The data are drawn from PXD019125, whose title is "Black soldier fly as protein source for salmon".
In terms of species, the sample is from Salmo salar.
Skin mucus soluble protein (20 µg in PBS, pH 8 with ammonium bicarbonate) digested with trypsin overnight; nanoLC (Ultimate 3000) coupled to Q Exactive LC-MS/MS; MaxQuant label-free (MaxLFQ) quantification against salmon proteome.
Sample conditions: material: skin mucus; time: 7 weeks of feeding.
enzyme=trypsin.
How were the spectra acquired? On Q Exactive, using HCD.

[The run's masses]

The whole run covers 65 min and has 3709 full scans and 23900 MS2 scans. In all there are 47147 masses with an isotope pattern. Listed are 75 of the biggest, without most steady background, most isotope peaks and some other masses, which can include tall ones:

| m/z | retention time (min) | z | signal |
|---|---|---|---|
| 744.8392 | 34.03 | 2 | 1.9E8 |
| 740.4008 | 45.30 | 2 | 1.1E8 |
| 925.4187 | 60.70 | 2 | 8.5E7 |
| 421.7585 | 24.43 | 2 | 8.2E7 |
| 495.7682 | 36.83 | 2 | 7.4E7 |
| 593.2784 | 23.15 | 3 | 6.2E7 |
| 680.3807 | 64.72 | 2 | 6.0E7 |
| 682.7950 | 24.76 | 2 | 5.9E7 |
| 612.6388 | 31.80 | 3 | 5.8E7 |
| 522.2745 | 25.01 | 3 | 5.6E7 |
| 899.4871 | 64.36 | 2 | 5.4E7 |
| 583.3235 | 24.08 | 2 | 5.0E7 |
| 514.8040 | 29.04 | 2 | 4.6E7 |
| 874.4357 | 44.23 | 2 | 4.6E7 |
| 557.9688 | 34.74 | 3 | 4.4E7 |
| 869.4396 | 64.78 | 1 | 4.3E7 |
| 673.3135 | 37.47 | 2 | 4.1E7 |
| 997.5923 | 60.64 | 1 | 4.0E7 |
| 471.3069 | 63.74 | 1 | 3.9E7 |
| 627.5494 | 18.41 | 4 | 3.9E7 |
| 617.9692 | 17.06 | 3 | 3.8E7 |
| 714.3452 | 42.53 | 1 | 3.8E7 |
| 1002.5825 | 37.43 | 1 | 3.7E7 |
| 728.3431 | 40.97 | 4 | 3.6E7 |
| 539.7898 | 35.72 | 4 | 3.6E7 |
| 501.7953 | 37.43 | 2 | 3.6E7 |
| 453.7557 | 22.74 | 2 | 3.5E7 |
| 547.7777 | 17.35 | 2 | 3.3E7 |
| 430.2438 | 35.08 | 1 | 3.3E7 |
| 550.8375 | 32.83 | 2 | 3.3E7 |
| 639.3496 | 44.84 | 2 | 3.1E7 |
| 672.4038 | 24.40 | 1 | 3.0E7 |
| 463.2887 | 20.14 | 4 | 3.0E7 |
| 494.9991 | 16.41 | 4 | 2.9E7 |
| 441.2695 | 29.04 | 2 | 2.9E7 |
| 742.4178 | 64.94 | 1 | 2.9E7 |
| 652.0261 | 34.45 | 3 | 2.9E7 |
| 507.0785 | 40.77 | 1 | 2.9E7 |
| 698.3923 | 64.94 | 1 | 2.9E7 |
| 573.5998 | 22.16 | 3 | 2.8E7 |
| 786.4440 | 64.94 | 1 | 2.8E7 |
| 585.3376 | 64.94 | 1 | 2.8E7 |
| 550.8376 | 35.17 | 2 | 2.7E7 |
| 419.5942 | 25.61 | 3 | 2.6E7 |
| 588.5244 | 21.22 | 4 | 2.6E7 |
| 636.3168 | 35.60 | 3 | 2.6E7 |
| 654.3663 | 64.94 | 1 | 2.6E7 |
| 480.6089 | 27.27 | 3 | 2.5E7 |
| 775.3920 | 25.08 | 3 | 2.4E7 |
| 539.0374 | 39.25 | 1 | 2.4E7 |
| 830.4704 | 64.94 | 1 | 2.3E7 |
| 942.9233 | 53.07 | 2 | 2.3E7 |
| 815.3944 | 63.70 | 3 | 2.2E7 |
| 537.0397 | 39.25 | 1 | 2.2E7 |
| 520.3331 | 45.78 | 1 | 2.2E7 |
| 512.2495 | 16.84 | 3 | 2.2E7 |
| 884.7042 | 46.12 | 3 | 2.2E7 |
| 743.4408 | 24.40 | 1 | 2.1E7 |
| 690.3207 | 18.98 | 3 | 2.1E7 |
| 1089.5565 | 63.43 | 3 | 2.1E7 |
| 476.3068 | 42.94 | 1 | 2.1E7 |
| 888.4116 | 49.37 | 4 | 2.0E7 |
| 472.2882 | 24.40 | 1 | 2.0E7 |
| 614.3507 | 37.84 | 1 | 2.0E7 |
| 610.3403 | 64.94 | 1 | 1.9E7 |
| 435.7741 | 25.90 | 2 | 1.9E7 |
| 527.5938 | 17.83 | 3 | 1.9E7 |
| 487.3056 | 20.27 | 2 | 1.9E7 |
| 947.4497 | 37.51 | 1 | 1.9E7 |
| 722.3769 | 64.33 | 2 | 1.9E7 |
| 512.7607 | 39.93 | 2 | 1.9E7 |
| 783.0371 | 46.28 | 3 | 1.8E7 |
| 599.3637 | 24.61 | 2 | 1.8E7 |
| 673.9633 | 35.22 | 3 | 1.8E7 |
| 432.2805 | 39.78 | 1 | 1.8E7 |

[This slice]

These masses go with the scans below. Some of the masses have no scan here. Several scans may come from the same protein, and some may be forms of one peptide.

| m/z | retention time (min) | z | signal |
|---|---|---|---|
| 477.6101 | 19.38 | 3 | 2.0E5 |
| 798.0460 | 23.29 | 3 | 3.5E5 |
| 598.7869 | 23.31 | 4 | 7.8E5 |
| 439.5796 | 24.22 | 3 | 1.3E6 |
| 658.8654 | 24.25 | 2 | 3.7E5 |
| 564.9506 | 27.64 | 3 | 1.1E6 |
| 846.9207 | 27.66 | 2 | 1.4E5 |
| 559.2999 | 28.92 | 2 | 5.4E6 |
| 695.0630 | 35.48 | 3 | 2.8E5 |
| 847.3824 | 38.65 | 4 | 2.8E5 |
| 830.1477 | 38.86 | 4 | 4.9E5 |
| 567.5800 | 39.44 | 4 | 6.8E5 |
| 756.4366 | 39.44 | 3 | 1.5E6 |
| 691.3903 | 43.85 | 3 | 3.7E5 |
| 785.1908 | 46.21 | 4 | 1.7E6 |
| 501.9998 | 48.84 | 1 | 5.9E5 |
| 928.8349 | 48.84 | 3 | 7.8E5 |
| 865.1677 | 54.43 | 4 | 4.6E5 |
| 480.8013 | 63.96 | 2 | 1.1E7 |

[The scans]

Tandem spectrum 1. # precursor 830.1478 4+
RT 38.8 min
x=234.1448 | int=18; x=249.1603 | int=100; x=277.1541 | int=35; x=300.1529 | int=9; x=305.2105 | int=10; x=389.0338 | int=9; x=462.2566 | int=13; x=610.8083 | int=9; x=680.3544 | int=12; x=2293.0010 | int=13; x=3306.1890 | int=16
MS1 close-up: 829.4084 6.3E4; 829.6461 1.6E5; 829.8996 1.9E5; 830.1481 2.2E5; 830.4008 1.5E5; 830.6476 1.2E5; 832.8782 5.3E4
Fragment ions:
- y2, 234.1448
- a2, 249.1603
- b2, 277.1541
- int AEV, 300.1529
- y4, 462.2566
- y6, 680.3544
Rank 1: YLAEVASGDDKTATIEHSQEAYQQAFDISK picked at isotope +2
Reliability: low, 60%

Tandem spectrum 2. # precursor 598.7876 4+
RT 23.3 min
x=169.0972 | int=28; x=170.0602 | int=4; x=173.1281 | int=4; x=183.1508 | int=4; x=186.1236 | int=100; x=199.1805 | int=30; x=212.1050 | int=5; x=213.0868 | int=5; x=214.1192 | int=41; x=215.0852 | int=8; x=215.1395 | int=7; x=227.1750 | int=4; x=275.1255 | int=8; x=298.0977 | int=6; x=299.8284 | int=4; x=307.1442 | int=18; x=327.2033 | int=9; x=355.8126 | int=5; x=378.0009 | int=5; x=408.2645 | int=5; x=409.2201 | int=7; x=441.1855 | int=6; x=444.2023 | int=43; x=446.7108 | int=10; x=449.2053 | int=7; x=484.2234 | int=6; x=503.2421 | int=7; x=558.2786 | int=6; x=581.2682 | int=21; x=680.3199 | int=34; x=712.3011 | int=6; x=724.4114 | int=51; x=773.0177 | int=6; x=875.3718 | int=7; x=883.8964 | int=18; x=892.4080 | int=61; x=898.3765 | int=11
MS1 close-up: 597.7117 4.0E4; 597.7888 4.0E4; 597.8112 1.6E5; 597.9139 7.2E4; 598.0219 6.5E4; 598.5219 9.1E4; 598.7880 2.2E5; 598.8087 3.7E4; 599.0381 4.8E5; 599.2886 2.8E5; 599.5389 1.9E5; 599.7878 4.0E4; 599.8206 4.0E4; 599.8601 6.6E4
Fragment ions:
- a2, 186.1236
- int II-CO, 199.1805
- int PD, 213.0868
- b2, 214.1192
- int II, 227.1750
- int HH, 275.1255
- int HC(cam), 298.0977
- y2, 307.1442
- b3, 327.2033
- y3, 444.2023
- y7^2+, 446.7108
- y4, 581.2682
- y5, 680.3199
- y7-NH3, 875.3718
- y15^2+, 883.8964
- y7, 892.4080
Rank 1: NVIIWGNHSSTQYPDVHHC(cam)K
Reliability: fairly high, 90%

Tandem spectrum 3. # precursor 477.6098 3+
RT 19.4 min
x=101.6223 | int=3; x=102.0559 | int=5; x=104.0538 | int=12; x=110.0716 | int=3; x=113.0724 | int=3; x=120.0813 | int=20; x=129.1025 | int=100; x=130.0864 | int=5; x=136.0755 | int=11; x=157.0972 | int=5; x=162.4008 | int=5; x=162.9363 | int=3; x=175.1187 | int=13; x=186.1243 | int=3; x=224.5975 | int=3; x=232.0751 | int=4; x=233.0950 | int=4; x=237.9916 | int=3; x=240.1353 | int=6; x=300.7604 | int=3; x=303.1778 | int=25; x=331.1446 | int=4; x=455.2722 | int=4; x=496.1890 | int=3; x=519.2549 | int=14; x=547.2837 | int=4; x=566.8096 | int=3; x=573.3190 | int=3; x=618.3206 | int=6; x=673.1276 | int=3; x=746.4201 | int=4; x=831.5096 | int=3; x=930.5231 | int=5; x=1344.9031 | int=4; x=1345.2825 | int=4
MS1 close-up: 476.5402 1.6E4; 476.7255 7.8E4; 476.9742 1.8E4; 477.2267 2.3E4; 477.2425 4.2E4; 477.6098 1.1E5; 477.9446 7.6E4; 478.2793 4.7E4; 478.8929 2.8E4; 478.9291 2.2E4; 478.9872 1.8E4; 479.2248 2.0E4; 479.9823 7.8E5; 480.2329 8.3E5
Fragment ions:
- y1, 175.1187
- y3, 303.1778
- int VC(cam)A, 331.1446
- y5, 519.2549
- y6, 618.3206
- y7, 746.4201
- y9, 930.5231
Rank 1: LKVC(cam)ALKVTDGAR
Reliability: high, 98%

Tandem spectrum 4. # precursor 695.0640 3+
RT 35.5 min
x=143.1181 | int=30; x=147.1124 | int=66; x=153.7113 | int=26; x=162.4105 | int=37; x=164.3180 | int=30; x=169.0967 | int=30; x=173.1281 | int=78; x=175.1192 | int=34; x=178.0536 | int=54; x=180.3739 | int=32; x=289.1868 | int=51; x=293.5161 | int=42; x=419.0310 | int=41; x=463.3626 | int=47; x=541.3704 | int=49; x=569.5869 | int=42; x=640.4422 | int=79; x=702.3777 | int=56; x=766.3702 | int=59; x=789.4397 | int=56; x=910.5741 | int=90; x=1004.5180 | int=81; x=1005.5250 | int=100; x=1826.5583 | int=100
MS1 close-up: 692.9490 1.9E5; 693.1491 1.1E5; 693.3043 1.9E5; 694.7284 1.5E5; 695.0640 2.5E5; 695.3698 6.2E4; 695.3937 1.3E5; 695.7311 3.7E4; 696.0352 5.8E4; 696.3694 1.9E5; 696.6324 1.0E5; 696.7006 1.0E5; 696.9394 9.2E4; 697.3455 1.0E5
Fragment ions:
- y1, 147.1124
- int PA, 169.0967
- a2, 173.1281
- y3, 289.1868
- b5, 541.3704
- b6, 640.4422
- b9, 910.5741
- y9, 1004.5180
- y9 isotope, 1005.5250
Rank 1: TVKVLVVGNPANTNC(cam)LIAAK picked at isotope +1
Reliability: fairly high, 90%

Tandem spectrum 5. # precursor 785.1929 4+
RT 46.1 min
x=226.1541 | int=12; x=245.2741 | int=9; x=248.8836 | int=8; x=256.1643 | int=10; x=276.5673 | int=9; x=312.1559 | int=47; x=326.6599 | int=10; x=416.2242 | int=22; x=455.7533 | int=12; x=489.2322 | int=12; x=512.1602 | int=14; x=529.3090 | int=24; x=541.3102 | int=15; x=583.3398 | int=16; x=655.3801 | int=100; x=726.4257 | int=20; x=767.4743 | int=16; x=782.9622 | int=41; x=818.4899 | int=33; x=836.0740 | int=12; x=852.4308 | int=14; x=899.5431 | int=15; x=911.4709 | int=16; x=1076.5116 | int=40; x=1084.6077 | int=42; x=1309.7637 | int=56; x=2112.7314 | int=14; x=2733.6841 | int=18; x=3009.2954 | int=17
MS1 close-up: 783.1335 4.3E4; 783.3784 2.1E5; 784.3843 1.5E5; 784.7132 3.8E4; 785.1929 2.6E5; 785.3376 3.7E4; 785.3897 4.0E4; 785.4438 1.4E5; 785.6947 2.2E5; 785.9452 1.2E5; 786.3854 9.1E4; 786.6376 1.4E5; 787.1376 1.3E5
Fragment ions:
- int PK, 226.1541
- int ALA, 256.1643
- y4, 416.2242
- y5, 529.3090
- y13^2+, 655.3801
- y15^2+, 726.4257
- b8, 767.4743
- y16^2+, 782.9622
- y17^2+, 818.4899
- y9, 899.5431
- y11, 1084.6077
- y13, 1309.7637
Rank 1: ILKAGGQVMTFDQLALAAPKGQGTVLLSGPR
Reliability: fairly high, 90%

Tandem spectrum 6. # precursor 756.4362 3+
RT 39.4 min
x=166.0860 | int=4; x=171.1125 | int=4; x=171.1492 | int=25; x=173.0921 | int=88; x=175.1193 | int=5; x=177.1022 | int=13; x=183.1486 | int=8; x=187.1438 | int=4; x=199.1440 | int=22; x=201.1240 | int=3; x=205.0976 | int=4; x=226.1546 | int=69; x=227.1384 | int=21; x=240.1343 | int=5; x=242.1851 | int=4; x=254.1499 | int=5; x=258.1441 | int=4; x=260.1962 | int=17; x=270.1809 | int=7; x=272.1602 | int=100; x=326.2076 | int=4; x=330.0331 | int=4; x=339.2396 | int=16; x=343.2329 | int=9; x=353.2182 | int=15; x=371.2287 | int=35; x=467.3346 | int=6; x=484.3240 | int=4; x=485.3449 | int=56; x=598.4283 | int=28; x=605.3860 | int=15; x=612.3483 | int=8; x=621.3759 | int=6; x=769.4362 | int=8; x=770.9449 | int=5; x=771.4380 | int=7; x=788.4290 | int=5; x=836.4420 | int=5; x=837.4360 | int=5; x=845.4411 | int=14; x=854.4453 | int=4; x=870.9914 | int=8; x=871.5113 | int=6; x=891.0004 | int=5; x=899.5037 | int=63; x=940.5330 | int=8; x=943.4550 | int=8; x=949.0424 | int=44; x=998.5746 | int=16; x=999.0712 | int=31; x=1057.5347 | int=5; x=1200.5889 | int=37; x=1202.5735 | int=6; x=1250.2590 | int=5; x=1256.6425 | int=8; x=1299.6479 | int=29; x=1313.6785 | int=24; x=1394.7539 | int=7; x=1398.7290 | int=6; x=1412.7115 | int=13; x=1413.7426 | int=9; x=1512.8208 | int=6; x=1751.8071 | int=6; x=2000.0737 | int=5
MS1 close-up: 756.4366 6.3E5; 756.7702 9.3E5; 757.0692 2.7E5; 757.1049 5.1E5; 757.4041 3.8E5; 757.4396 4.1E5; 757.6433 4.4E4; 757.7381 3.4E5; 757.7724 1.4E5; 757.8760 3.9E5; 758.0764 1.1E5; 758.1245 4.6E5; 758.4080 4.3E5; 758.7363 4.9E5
Fragment ions:
- int AV, 171.1125
- int VV-CO, 171.1492
- b2, 173.0921
- int VV, 199.1440
- int TV, 201.1240
- int PK, 226.1546
- int VGT-H2O, 240.1343
- y2-H2O, 242.1851
- b3-H2O, 254.1499
- int VGT, 258.1441
- y2, 260.1962
- int AVV, 270.1809
- b3, 272.1602
- int IPK, 339.2396
- a4, 343.2329
- b4-H2O, 353.2182
- b4, 371.2287
- y4-H2O, 467.3346
- y4, 485.3449
- y5, 598.4283
- y10^2+, 605.3860
- y13^2+, 770.9449
- y15^2+, 870.9914
- y16-NH3^2+, 891.0004
- y16^2+, 899.5037
- y17-NH3^2+, 940.5330
- y17^2+, 949.0424
- y18^2+, 998.5746
- y18^2+ isotope, 999.0712
Rank 1: TAVVVGTVTDDVRIQDIPKLK
Reliability: high, 99%

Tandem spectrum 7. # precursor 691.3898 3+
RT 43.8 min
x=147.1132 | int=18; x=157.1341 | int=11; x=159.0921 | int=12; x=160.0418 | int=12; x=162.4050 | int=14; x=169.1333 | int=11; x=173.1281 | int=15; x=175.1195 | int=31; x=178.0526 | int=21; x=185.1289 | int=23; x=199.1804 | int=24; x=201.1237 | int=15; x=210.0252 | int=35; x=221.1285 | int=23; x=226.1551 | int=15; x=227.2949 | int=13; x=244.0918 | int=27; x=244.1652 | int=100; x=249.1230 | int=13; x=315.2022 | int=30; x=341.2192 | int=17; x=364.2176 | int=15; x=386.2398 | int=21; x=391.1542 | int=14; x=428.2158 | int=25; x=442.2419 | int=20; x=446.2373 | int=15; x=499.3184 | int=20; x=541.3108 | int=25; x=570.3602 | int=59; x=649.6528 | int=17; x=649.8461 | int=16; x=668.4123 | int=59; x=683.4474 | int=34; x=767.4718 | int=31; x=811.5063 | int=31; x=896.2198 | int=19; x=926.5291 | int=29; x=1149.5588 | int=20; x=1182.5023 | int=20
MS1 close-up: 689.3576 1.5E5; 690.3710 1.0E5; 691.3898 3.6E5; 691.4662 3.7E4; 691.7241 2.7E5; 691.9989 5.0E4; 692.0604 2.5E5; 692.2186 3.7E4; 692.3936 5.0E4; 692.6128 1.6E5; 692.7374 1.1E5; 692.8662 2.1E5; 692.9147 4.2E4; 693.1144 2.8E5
Fragment ions:
- y1, 147.1132
- int LA-CO, 157.1341
- b3-H2O^2+, 169.1333
- int LA, 185.1289
- a2, 199.1804
- int TF-CO, 221.1285
- y2-H2O, 226.1551
- int DQ, 244.0918
- y2, 244.1652
- int TF, 249.1230
- y3, 315.2022
- y4, 386.2398
- int DQLA, 428.2158
- y5, 499.3184
- y6, 570.3602
- b7, 668.4123
- y7, 683.4474
- b8, 767.4718
- y8, 811.5063
- y9, 926.5291
Rank 1: ILKAGGQVMTFDQLALAAPK
Reliability: high, 99%

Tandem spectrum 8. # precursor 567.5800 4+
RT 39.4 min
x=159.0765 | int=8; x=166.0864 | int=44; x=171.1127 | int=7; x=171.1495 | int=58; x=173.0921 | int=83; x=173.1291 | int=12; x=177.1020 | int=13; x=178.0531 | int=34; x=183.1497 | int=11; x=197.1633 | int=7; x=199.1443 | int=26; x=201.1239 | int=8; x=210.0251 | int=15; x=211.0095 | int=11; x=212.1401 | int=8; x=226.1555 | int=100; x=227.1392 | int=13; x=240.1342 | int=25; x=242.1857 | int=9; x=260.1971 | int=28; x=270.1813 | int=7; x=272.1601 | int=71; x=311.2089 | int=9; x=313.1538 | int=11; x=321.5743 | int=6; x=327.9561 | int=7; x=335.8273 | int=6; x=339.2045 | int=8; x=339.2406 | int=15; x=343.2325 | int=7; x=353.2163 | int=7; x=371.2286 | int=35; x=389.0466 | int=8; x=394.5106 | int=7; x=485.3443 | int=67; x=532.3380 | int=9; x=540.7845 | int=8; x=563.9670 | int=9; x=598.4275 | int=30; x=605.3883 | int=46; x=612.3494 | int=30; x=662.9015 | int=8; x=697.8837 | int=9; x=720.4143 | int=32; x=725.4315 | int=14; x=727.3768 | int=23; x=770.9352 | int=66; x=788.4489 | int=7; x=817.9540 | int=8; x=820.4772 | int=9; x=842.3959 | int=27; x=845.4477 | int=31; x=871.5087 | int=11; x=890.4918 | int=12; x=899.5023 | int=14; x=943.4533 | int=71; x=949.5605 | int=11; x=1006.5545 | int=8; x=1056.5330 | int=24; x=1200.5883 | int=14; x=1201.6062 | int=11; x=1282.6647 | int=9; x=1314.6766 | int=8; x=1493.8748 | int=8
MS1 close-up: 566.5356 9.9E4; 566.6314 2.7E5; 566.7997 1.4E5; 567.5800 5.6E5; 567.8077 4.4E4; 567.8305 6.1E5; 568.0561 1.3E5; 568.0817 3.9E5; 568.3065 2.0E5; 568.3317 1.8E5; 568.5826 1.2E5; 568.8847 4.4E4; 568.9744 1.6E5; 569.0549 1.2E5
Same neutral mass as scan 6, in a different charge state and at about the same time. Shared peaks include that scan's b3, b4, y2, y4, y5, y10^2+, y13^2+ and y16^2+.
Fragment ions:
- b2, 173.0921
- y2-H2O, 242.1857
- y2, 260.1971
- int AVV, 270.1813
- b3, 272.1601
- int IPK, 339.2406
- a4, 343.2325
- b4-H2O, 353.2163
- b4, 371.2286
- y4, 485.3443
- y5, 598.4275
- y10^2+, 605.3883
- y11^2+, 662.9015
- y12^2+, 720.4143
- y13^2+, 770.9352
- y14^2+, 820.4772
- y16^2+, 899.5023
Rank 1: TAVVVGTVTDDVRIQDIPKLK
Reliability: high, 99%

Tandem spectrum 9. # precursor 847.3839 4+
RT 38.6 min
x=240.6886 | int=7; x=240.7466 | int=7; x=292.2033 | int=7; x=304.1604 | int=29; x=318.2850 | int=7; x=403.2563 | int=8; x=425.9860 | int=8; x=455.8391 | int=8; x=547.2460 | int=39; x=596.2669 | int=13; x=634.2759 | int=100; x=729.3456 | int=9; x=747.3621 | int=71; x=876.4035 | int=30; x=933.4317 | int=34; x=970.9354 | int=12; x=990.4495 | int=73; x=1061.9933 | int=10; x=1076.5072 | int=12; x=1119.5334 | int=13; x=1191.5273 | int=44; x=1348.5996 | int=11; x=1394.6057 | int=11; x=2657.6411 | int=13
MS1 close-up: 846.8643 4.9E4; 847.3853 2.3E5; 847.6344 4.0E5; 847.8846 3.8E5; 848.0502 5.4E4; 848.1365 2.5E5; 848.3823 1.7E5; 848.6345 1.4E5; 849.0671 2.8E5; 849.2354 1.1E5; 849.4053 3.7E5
Fragment ions:
- y2, 304.1604
- y4, 547.2460
- b10^2+, 596.2669
- y5, 634.2759
- y6-H2O, 729.3456
- y6, 747.3621
- y7, 876.4035
- y8, 933.4317
- y9, 990.4495
- b9, 1076.5072
- b10, 1191.5273
- y12, 1348.5996
Rank 1: LAEQAERYDDMAASMKEVTEQGGELSNEER
Reliability: fairly high, 90%

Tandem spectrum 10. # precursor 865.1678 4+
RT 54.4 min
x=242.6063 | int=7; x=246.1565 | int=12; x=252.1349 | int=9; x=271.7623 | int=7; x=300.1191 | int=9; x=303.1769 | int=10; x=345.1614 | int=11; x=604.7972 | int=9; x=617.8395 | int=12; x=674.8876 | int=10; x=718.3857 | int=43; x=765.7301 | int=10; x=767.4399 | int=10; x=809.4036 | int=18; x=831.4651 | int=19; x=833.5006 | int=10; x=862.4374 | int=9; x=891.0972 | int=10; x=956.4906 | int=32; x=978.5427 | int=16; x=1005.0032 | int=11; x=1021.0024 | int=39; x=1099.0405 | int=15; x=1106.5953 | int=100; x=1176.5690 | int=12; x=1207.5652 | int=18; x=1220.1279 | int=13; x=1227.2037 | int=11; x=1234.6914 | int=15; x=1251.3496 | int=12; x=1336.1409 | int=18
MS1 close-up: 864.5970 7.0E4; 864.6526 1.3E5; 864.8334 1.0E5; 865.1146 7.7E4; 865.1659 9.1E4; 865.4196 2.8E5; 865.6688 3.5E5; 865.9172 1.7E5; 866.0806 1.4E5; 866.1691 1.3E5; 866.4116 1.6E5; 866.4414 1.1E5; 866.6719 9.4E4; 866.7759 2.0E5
Fragment ions:
- y2, 303.1769
- b3, 345.1614
- y11^2+, 617.8395
- y6, 718.3857
- y13^2+, 767.4399
- y7, 831.4651
- y8, 978.5427
- y10, 1106.5953
- y21^2+, 1220.1279
- y11, 1234.6914
Rank 1: VNMAGSDLAC(cam)FDAVKDDDWLKGAFISTVQQR
Reliability: fairly high, 90%

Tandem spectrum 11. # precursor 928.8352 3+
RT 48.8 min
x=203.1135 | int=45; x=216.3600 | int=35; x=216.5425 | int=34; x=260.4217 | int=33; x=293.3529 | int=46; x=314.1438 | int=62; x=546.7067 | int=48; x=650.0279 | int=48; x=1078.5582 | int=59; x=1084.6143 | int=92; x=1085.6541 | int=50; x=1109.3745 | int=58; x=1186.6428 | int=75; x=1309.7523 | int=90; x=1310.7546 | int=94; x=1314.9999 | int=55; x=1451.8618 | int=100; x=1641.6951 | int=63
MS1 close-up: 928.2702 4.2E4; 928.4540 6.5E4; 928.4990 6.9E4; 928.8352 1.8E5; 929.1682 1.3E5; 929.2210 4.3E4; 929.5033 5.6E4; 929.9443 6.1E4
Fragment ions:
- b4, 314.1438
- y11, 1084.6143
- y13, 1309.7523
- y13 isotope, 1310.7546
- y15, 1451.8618
Rank 1: AGGQVMTFDQLALAAPKGQGTVLLSGPR picked at isotope +1
Reliability: low, 60%

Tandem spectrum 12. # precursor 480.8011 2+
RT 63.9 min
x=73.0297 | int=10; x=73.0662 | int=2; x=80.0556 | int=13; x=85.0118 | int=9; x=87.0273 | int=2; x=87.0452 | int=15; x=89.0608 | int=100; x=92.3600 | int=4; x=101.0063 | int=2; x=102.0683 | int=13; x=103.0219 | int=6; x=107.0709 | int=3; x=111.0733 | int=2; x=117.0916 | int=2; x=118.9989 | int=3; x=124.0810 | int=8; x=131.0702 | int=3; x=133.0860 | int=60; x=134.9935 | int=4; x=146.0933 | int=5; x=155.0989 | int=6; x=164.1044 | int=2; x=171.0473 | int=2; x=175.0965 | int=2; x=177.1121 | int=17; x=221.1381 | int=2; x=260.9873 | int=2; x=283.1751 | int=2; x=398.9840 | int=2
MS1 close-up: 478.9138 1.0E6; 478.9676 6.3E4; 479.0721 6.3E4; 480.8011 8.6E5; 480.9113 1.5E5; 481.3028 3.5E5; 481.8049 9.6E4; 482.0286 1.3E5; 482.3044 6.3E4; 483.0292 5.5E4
Fragment ions: nothing assigned
Rank 1: unassigned

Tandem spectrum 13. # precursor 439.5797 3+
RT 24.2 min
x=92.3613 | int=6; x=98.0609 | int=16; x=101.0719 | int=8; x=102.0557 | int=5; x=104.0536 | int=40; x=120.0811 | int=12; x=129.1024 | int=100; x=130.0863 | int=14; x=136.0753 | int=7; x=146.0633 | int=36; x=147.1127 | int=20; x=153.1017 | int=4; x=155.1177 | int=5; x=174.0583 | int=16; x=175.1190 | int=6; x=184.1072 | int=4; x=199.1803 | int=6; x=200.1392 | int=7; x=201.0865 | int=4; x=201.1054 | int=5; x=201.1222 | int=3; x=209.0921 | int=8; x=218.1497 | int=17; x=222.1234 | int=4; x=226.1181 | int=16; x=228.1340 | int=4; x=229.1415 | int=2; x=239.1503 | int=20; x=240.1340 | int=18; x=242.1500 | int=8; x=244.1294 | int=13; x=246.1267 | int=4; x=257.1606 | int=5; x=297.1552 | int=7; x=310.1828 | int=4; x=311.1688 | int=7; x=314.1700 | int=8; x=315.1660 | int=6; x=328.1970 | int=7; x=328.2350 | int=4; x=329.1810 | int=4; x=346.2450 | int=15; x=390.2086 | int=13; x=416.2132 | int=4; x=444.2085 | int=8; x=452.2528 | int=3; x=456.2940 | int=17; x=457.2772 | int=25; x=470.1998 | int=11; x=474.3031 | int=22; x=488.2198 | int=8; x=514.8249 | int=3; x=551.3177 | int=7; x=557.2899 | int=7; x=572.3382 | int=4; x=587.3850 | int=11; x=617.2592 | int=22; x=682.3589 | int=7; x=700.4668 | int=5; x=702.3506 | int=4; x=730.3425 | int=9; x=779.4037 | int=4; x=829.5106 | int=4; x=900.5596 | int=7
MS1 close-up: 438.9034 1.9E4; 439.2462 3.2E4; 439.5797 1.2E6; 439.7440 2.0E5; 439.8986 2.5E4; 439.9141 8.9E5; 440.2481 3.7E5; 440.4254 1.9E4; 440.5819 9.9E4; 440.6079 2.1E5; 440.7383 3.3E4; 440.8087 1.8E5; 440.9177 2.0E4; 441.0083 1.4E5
Fragment ions:
- Imm-Q, 101.0719
- Imm-E, 102.0557
- Imm-M, 104.0536
- y1-H2O, 129.1024
- y1-NH3, 130.0863
- a1, 146.0633
- y1, 147.1127
- b1, 174.0583
- y2-H2O, 200.1392
- int AE, 201.0865
- y2-NH3, 201.1222
- b3^2+, 209.0921
- y2, 218.1497
- y4-NH3^2+, 229.1415
- int IQ, 242.1500
- int DK, 244.1294
- int QK, 257.1606
- int KAE-H2O, 311.1688
- int AEL, 314.1700
- int DKA, 315.1660
- int QKA, 328.1970
- y3-H2O, 328.2350
- int KAE, 329.1810
- y3, 346.2450
- int DKAE, 444.2085
- y4-H2O, 456.2940
- y4-NH3, 457.2772
- b4-H2O, 470.1998
- y4, 474.3031
- b4, 488.2198
- y9^2+, 514.8249
- y10^2+, 572.3382
- y5, 587.3850
- b5, 617.2592
- y6, 700.4668
- a6, 702.3506
- b6, 730.3425
- y7, 829.5106
- y8, 900.5596
Rank 1: (ac)-MDKAELIQKAK
Reliability: high, 99%

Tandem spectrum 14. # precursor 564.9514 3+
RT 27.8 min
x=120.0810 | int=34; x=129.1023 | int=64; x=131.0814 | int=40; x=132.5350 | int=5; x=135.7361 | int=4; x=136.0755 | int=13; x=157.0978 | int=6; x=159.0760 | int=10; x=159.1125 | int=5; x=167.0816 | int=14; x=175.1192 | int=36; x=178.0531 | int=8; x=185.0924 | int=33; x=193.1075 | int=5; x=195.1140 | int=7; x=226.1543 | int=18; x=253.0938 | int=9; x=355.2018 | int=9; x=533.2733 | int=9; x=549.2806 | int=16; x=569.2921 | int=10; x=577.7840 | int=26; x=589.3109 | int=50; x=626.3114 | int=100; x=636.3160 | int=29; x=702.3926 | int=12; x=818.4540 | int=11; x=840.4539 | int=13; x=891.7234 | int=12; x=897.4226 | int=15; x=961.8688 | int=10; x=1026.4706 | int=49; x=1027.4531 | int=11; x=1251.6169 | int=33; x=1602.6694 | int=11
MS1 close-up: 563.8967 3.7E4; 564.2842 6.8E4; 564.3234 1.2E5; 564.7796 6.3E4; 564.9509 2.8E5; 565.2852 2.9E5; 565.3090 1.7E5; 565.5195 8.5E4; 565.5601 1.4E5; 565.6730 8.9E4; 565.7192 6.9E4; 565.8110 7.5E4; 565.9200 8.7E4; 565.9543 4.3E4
Fragment ions:
- Imm-F, 120.0810
- a2, 131.0814
- int PS-CO, 157.0978
- b2, 159.0760
- int PS-H2O, 167.0816
- y1, 175.1192
- int PS, 185.0924
- int PK, 226.1543
- y4, 549.2806
- y9^2+, 577.7840
- y10^2+, 626.3114
- y5, 636.3160
- y7, 897.4226
- y8, 1026.4706
- y10, 1251.6169
Rank 1: SAPSVPKENFSC(cam)LTR
Reliability: high, 99%

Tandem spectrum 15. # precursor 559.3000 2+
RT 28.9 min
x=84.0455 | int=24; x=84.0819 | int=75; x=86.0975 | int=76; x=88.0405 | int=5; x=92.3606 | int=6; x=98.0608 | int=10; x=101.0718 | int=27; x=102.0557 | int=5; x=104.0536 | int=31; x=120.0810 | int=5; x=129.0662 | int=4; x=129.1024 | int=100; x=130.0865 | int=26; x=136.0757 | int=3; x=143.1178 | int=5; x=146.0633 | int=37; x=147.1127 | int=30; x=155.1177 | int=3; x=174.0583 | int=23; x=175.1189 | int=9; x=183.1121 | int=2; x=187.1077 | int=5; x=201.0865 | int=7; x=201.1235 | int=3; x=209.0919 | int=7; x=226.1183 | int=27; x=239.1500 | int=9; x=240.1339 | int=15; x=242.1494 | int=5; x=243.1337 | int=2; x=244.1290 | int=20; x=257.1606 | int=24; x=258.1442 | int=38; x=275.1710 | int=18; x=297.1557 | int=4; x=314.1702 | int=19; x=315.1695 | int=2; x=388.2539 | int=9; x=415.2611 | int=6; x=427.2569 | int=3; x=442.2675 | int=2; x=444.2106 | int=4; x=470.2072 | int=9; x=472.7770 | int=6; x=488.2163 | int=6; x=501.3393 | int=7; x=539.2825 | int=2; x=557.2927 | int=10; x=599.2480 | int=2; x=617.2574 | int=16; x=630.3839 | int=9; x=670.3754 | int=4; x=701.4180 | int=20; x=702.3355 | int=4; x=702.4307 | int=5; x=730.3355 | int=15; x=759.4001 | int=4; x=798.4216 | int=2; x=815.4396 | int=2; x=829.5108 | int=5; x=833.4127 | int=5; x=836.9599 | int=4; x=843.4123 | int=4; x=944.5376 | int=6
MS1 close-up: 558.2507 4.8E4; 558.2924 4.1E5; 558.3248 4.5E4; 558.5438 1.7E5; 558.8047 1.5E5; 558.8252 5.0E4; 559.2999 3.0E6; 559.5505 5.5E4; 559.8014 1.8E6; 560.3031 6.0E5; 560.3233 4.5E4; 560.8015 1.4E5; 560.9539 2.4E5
Against scan 13, this peptide measures about 199.13 Da lighter. Shared peaks include that scan's b1, b4, b5, b6 and y1. Shifted by that mass: scan 13's y4 to 275.1710 (y2 here), y5 to 388.2539 (y3 here), y6 to 501.3393 (y4 here), y7 to 630.3839 (y5 here), y8 to 701.4180 (y6 here).
Fragment ions:
- Imm-E-H2O, 84.0455
- Imm-K-NH3, 84.0819
- Imm-L/I, 86.0975
- Imm-D, 88.0405
- Imm-Q, 101.0718
- Imm-E, 102.0557
- Imm-M, 104.0536
- y1-H2O, 129.1024
- y1-NH3, 130.0865
- a1, 146.0633
- y1, 147.1127
- b1, 174.0583
- int AE, 201.0865
- int IQ, 242.1494
- int EL, 243.1337
- int DK, 244.1290
- y2-H2O, 257.1606
- y2-NH3, 258.1442
- y2, 275.1710
- int AEL, 314.1702
- y3, 388.2539
- y7^2+, 415.2611
- int AELI, 427.2569
- int KAEL, 442.2675
- int DKAE, 444.2106
- b4-H2O, 470.2072
- y8^2+, 472.7770
- b4, 488.2163
- y4, 501.3393
- b5-H2O, 599.2480
- b5, 617.2574
- y5, 630.3839
- y6, 701.4180
- b6, 730.3355
- y7, 829.5108
- y8, 944.5376
Rank 1: (ac)-MDKAELIQK
Reliability: high, 99%

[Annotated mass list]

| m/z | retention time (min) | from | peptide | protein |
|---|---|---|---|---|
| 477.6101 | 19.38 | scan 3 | LKVC(cam)ALKVTDGAR | 60S ribosomal protein L18 isoform X2 (A0ABM3D9F4) |
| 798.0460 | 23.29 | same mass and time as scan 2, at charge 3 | NVIIWGNHSSTQYPDVHHC(cam)K | Malate dehydrogenase (A0ABM3DG60) |
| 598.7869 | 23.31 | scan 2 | NVIIWGNHSSTQYPDVHHC(cam)K | Malate dehydrogenase (A0ABM3DG60) |
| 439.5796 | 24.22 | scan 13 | (ac)-MDKAELIQKAK | 14-3-3 protein theta (B5XDE4) |
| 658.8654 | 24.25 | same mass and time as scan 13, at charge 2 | (ac)-MDKAELIQKAK | 14-3-3 protein theta (B5XDE4) |
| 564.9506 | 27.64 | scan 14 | SAPSVPKENFSC(cam)LTR | a variant or close relative of Malate dehydrogenase (A0ABM3DG60) |
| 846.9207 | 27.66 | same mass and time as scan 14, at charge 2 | SAPSVPKENFSC(cam)LTR | a variant or close relative of Malate dehydrogenase (A0ABM3DG60) |
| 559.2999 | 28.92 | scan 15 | (ac)-MDKAELIQK | 14-3-3 protein theta (B5XDE4) |
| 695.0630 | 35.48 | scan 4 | TVKVLVVGNPANTNC(cam)LIAAK picked at isotope +1 | Malate dehydrogenase (A0ABM3DG60) |
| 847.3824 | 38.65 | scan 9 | LAEQAERYDDMAASMKEVTEQGGELSNEER | 14-3-3 protein theta (B5XDE4) |
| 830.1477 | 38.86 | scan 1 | YLAEVASGDDKTATIEHSQEAYQQAFDISK picked at isotope +2 (uncertain) | 14-3-3 protein theta (B5XDE4), if the peptide is right |
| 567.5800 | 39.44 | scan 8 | TAVVVGTVTDDVRIQDIPKLK | 60S ribosomal protein L18 isoform X2 (A0ABM3D9F4) |
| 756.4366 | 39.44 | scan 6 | TAVVVGTVTDDVRIQDIPKLK | 60S ribosomal protein L18 isoform X2 (A0ABM3D9F4) |
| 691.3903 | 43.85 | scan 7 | ILKAGGQVMTFDQLALAAPK | 60S ribosomal protein L18 isoform X2 (A0ABM3D9F4) |
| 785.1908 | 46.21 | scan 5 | ILKAGGQVMTFDQLALAAPKGQGTVLLSGPR | 60S ribosomal protein L18 isoform X2 (A0ABM3D9F4) |
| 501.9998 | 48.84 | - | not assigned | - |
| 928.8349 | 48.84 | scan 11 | AGGQVMTFDQLALAAPKGQGTVLLSGPR picked at isotope +1 (uncertain) | 60S ribosomal protein L18 isoform X2 (A0ABM3D9F4), if the peptide is right |
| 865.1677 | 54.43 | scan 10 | VNMAGSDLAC(cam)FDAVKDDDWLKGAFISTVQQR | Malate dehydrogenase (A0ABM3DG60) |
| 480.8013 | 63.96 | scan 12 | probably a PEG-type polymer or detergent, one of a series 44.026 Da apart in neutral mass | - |

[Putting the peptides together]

- Scans 2, 4, 10 and 14: 4 peptides of Malate dehydrogenase (LOC106577388, A0ABM3DG60) or of its close relatives.
- Scans 3, 5, 6, 7 and 8: 4 peptides of 60S ribosomal protein L18 isoform X2 (LOC106577306, A0ABM3D9F4). These scans cover residues 105-136 and 139-169 of its 214 residues. Scan 11 may belong here too.
- Scans 9, 13 and 15: 3 peptides of 14-3-3 protein theta (1433B, B5XDE4). These scans cover residues 1-41 of its 250 residues. Scan 1 may belong here too.